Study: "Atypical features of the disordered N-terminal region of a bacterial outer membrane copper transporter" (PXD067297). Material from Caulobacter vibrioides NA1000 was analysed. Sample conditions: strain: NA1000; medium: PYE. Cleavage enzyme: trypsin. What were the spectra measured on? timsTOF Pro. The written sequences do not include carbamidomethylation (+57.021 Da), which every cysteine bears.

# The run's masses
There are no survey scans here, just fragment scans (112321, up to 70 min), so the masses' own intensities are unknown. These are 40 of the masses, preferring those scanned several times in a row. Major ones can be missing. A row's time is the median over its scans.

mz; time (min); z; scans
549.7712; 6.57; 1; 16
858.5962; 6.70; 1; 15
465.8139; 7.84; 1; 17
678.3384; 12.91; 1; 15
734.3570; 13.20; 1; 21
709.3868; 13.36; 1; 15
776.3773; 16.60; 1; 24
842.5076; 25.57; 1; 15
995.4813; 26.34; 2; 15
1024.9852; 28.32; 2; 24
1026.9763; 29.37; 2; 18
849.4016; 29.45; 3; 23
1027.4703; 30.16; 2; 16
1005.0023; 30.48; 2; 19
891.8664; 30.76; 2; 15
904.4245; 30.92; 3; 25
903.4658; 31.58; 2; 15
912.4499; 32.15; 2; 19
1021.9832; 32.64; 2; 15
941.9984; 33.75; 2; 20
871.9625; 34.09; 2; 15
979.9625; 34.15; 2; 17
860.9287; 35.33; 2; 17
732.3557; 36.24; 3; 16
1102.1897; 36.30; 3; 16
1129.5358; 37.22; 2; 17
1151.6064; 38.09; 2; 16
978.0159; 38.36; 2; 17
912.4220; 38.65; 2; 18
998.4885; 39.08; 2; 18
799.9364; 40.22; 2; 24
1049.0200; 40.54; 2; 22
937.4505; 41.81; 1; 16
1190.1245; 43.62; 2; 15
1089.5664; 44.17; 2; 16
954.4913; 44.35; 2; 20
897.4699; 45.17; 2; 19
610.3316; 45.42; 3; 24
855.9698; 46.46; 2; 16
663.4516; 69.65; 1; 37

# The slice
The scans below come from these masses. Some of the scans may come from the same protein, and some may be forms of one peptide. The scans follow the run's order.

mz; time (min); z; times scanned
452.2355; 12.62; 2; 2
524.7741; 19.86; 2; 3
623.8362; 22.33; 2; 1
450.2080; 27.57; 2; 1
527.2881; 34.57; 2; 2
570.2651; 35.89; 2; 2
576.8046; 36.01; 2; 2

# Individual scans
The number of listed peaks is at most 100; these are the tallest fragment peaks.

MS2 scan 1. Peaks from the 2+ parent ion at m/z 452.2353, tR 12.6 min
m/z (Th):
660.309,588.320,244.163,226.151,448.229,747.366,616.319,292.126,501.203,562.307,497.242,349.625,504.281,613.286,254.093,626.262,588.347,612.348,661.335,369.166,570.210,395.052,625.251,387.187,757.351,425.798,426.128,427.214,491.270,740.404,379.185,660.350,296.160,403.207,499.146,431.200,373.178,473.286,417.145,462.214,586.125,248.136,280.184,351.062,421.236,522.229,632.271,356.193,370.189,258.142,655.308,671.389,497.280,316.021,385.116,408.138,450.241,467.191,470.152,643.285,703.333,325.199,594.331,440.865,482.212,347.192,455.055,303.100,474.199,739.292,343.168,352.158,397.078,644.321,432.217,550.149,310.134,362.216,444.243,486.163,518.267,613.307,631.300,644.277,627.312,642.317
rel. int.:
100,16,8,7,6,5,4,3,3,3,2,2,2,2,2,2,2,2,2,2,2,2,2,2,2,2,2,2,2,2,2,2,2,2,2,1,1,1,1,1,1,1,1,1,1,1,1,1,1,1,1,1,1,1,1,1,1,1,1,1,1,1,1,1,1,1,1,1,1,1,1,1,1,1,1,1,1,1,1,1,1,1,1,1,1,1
Peptide call: YQRPDPK
Confidence in the match: good, 90%
Protein: Branched-chain-amino-acid aminotransferase (ilvE, A0A0H3CB77)
Peak assignments: 244.163 [y2], 612.348 [y5], 740.404 [y6], 292.126 [b2], 448.229 [b3], 660.309 [b5], 757.351 [b6], 379.185 [b6 2+], 594.331 [y5-H2O], 431.200 [b3-NH3], 643.285 [b5-NH3], 497.242 [internal QRPD]

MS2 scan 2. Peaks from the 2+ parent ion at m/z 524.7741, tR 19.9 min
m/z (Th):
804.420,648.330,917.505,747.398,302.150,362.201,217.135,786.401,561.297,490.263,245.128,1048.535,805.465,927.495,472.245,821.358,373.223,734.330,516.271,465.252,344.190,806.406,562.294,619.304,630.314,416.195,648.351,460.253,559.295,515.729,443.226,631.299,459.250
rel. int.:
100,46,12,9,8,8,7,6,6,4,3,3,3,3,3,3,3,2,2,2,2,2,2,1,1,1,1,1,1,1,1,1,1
Peptide call: MIGVSAQQSK
Confidence in the match: firm, 99%
Protein: Branched-chain-amino-acid aminotransferase (ilvE, A0A0H3CB77)
Peak assignments: 362.201 [y3], 490.263 [y4], 561.297 [y5], 648.330 [y6], 747.398 [y7], 804.420 [y8], 917.505 [y9], 459.250 [y9 2+], 245.128 [b2], 302.150 [b3], 559.295 [b6], 344.190 [y3-H2O], 472.245 [y4-H2O], 630.314 [y6-H2O], 631.299 [y6-NH3], 786.401 [y8-H2O], 217.135 [a2], 516.271 [prec-NH3 2+]

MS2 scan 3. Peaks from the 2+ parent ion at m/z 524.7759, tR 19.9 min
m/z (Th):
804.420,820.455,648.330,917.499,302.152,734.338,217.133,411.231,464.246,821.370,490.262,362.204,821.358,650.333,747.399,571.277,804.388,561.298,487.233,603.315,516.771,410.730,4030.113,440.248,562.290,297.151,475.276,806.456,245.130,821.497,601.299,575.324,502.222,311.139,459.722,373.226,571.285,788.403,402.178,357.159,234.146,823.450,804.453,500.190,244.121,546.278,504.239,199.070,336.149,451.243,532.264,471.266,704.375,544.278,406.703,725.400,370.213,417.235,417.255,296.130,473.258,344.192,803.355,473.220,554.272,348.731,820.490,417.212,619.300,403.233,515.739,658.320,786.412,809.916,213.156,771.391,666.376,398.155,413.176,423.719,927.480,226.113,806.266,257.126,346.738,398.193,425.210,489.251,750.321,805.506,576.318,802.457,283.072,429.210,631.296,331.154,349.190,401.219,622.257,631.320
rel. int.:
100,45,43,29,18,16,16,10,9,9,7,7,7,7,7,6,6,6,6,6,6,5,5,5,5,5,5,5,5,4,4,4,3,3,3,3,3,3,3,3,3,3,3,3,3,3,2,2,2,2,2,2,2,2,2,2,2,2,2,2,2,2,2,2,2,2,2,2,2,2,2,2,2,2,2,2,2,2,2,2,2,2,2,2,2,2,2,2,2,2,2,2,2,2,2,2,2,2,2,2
The same precursor as scan 2 and at about the same time. Shared peaks include that scan's b3, y3, y4, y5, y6, y7, y8 and y9.
Peptide call: MIGVSAQQSK
Confidence in the match: firm, 99%
Protein: Branched-chain-amino-acid aminotransferase (ilvE, A0A0H3CB77)
Peak assignments: 234.146 [y2], 362.204 [y3], 490.262 [y4], 561.298 [y5], 648.330 [y6], 747.399 [y7], 804.420 [y8], 917.499 [y9], 245.130 [b2], 302.152 [b3], 401.219 [b4], 344.192 [y3-H2O], 544.278 [y5-NH3], 631.296 [y6-NH3], 786.412 [y8-H2O], 217.133 [a2], 373.226 [a4], 257.126 [internal QQ]

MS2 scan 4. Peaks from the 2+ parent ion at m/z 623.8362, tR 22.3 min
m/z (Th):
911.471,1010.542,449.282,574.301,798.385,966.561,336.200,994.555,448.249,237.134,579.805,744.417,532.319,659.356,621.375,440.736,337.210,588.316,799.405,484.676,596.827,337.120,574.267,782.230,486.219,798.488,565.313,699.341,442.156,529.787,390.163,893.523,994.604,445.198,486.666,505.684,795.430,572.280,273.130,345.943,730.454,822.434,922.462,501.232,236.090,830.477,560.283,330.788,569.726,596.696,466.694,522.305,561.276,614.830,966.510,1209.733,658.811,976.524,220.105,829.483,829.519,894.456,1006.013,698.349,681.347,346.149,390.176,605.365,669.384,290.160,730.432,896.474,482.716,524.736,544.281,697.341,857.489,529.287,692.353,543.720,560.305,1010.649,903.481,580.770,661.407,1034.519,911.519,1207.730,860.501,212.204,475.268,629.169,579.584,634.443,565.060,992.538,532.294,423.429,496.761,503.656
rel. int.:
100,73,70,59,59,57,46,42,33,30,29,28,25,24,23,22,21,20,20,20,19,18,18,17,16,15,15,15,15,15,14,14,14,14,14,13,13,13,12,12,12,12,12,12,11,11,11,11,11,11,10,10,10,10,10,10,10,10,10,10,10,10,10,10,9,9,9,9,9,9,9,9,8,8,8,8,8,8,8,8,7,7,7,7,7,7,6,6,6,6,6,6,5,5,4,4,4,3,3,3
Peptide call: VHVLTHGLHYA
Confidence in the match: firm, 99%
Protein: Branched-chain-amino-acid aminotransferase (ilvE, A0A0H3CB77)
Peak assignments: 390.176 [y3], 560.283 [y5], 697.341 [y6], 798.385 [y7], 911.471 [y8], 1010.542 [y9], 574.301 [y10 2+], 237.134 [b2], 336.200 [b3], 449.282 [b4], 744.417 [b7], 857.489 [b8], 994.555 [b9], 992.538 [y9-H2O], 496.761 [y9-H2O 2+], 532.319 [b5-H2O], 669.384 [b6-H2O], 966.561 [a9], 614.830 [prec-H2O 2+]

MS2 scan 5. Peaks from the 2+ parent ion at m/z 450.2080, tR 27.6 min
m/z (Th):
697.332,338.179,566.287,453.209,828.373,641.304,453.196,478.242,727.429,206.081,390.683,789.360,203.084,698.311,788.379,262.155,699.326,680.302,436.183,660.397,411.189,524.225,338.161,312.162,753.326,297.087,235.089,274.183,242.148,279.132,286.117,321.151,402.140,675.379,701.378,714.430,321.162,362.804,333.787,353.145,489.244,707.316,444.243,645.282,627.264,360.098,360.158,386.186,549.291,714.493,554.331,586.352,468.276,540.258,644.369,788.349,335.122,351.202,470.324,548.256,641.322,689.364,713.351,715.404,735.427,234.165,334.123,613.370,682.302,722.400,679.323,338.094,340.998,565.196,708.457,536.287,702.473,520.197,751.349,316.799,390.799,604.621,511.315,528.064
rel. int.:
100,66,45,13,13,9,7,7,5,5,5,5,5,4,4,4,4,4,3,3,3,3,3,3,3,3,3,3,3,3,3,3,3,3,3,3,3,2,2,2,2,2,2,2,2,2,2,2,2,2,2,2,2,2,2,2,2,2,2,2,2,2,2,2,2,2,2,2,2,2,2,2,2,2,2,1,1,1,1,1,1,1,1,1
Peptide call: AMMLDYR
Confidence in the match: firm, 98%
Protein: Branched-chain-amino-acid aminotransferase (ilvE, A0A0H3CB77)
Peak assignments: 338.179 [y2], 453.209 [y3], 566.287 [y4], 697.332 [y5], 828.373 [y6], 203.084 [b2], 334.123 [b3], 321.151 [y2-NH3], 436.183 [y3-NH3], 679.323 [y5-H2O], 680.302 [y5-NH3], 360.158 [internal MLD]

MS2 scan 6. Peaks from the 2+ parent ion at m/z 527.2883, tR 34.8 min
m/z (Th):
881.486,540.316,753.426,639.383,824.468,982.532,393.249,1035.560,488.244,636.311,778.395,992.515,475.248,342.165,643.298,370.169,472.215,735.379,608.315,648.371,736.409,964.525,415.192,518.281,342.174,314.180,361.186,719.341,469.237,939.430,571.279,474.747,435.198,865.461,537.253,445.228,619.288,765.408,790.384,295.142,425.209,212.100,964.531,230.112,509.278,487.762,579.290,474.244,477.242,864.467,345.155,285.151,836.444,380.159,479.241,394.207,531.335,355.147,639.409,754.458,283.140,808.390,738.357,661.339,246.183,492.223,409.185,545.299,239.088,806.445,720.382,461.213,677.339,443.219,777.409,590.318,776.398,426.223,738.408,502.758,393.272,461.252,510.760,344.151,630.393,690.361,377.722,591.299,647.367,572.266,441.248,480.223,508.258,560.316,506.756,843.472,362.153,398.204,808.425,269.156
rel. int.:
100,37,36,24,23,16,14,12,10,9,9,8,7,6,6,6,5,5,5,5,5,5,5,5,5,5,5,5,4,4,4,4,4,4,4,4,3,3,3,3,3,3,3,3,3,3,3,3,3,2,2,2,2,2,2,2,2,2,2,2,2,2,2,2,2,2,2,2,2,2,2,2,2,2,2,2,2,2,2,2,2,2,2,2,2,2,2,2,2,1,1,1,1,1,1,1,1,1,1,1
Peptide call: ATGANVFFVK
Confidence in the match: firm, 99%
Protein: Branched-chain-amino-acid aminotransferase (ilvE, A0A0H3CB77)
Peak assignments: 246.183 [y2], 393.249 [y3], 540.316 [y4], 639.383 [y5], 753.426 [y6], 824.468 [y7], 881.486 [y8], 441.248 [y8 2+], 982.532 [y9], 230.112 [b3], 415.192 [b5], 808.390 [b8], 736.409 [y6-NH3], 864.467 [y8-NH3], 964.525 [y9-H2O], 212.100 [b3-H2O], 283.140 [b4-H2O], 790.384 [b8-H2O], 518.281 [prec-H2O 2+], 295.142 [internal FF], 342.174 [internal GANV], 361.186 [internal NVF]

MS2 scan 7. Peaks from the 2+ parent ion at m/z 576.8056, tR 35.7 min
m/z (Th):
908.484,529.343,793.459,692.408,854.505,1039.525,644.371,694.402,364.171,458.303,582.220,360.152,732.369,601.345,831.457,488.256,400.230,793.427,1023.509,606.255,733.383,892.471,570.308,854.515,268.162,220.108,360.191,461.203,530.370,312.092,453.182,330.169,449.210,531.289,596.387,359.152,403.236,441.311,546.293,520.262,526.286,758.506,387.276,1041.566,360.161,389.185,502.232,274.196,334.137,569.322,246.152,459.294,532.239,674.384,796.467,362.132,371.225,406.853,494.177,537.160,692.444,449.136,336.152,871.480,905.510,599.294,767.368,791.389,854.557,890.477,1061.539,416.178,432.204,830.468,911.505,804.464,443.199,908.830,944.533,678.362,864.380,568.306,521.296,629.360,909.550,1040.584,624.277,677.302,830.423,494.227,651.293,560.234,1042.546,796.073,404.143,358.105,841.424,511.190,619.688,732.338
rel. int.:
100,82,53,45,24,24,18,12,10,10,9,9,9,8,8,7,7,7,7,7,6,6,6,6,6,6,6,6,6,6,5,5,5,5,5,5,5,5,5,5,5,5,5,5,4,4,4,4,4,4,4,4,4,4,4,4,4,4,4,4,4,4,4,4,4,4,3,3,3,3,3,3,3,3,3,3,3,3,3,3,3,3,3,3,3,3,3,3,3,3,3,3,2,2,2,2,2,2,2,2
Peptide call: LMDTYAALVR
Confidence in the match: firm, 99%
Protein: Branched-chain-amino-acid aminotransferase (ilvE, A0A0H3CB77)
Peak assignments: 387.276 [y3], 458.303 [y4], 529.343 [y5], 692.408 [y6], 793.459 [y7], 908.484 [y8], 1039.525 [y9], 520.262 [y9 2+], 360.161 [b3], 461.203 [b4], 624.277 [b5], 890.477 [y8-H2O], 443.199 [b4-H2O], 606.255 [b5-H2O], 677.302 [b6-H2O], 511.190 [internal MDTY]

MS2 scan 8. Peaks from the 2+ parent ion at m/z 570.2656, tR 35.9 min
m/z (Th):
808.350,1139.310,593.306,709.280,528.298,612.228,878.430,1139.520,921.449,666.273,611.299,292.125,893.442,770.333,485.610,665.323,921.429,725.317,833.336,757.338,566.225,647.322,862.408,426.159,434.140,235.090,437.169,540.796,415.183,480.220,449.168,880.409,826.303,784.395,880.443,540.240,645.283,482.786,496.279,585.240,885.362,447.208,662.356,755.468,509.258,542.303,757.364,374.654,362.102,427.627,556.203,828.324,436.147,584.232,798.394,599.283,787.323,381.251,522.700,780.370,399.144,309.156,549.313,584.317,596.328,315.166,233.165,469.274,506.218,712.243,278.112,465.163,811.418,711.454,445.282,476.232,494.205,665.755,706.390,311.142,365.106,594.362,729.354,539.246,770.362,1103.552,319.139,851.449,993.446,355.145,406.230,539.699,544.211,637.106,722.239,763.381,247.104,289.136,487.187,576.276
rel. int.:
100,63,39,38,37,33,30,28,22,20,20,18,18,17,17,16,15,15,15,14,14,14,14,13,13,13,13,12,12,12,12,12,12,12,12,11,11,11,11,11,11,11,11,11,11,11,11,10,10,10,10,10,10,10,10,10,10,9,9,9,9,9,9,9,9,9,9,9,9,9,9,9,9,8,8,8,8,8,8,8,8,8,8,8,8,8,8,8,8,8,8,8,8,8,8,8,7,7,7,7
Peptide call: YFDGEPVIAE
Confidence in the match: firm, 98%
Protein: Small ribosomal subunit protein uS8 (rpsH, B8H4E8)
Peak assignments: 528.298 [y5], 311.142 [b2], 426.159 [b3], 612.228 [b5], 709.280 [b6], 808.350 [b7], 921.429 [b8], 584.232 [a5], 893.442 [a8], 1139.520 [prec]

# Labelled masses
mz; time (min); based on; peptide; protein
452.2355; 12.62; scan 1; YQRPDPK; ilvE
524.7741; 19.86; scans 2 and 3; MIGVSAQQSK; ilvE
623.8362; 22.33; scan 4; VHVLTHGLHYA; ilvE
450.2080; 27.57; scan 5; AMMLDYR; ilvE
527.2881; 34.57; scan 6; ATGANVFFVK; ilvE
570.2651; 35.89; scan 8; YFDGEPVIAE; rpsH
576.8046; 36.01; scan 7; LMDTYAALVR; ilvE

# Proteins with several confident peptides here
- Scans 1, 2, 3, 4, 5, 6 and 7: 6 peptides of Branched-chain-amino-acid aminotransferase (ilvE, A0A0H3CB77). These scans cover residues 27-37, 107-116, 146-152, 182-188, 194-203 and 280-289 of its 296 residues.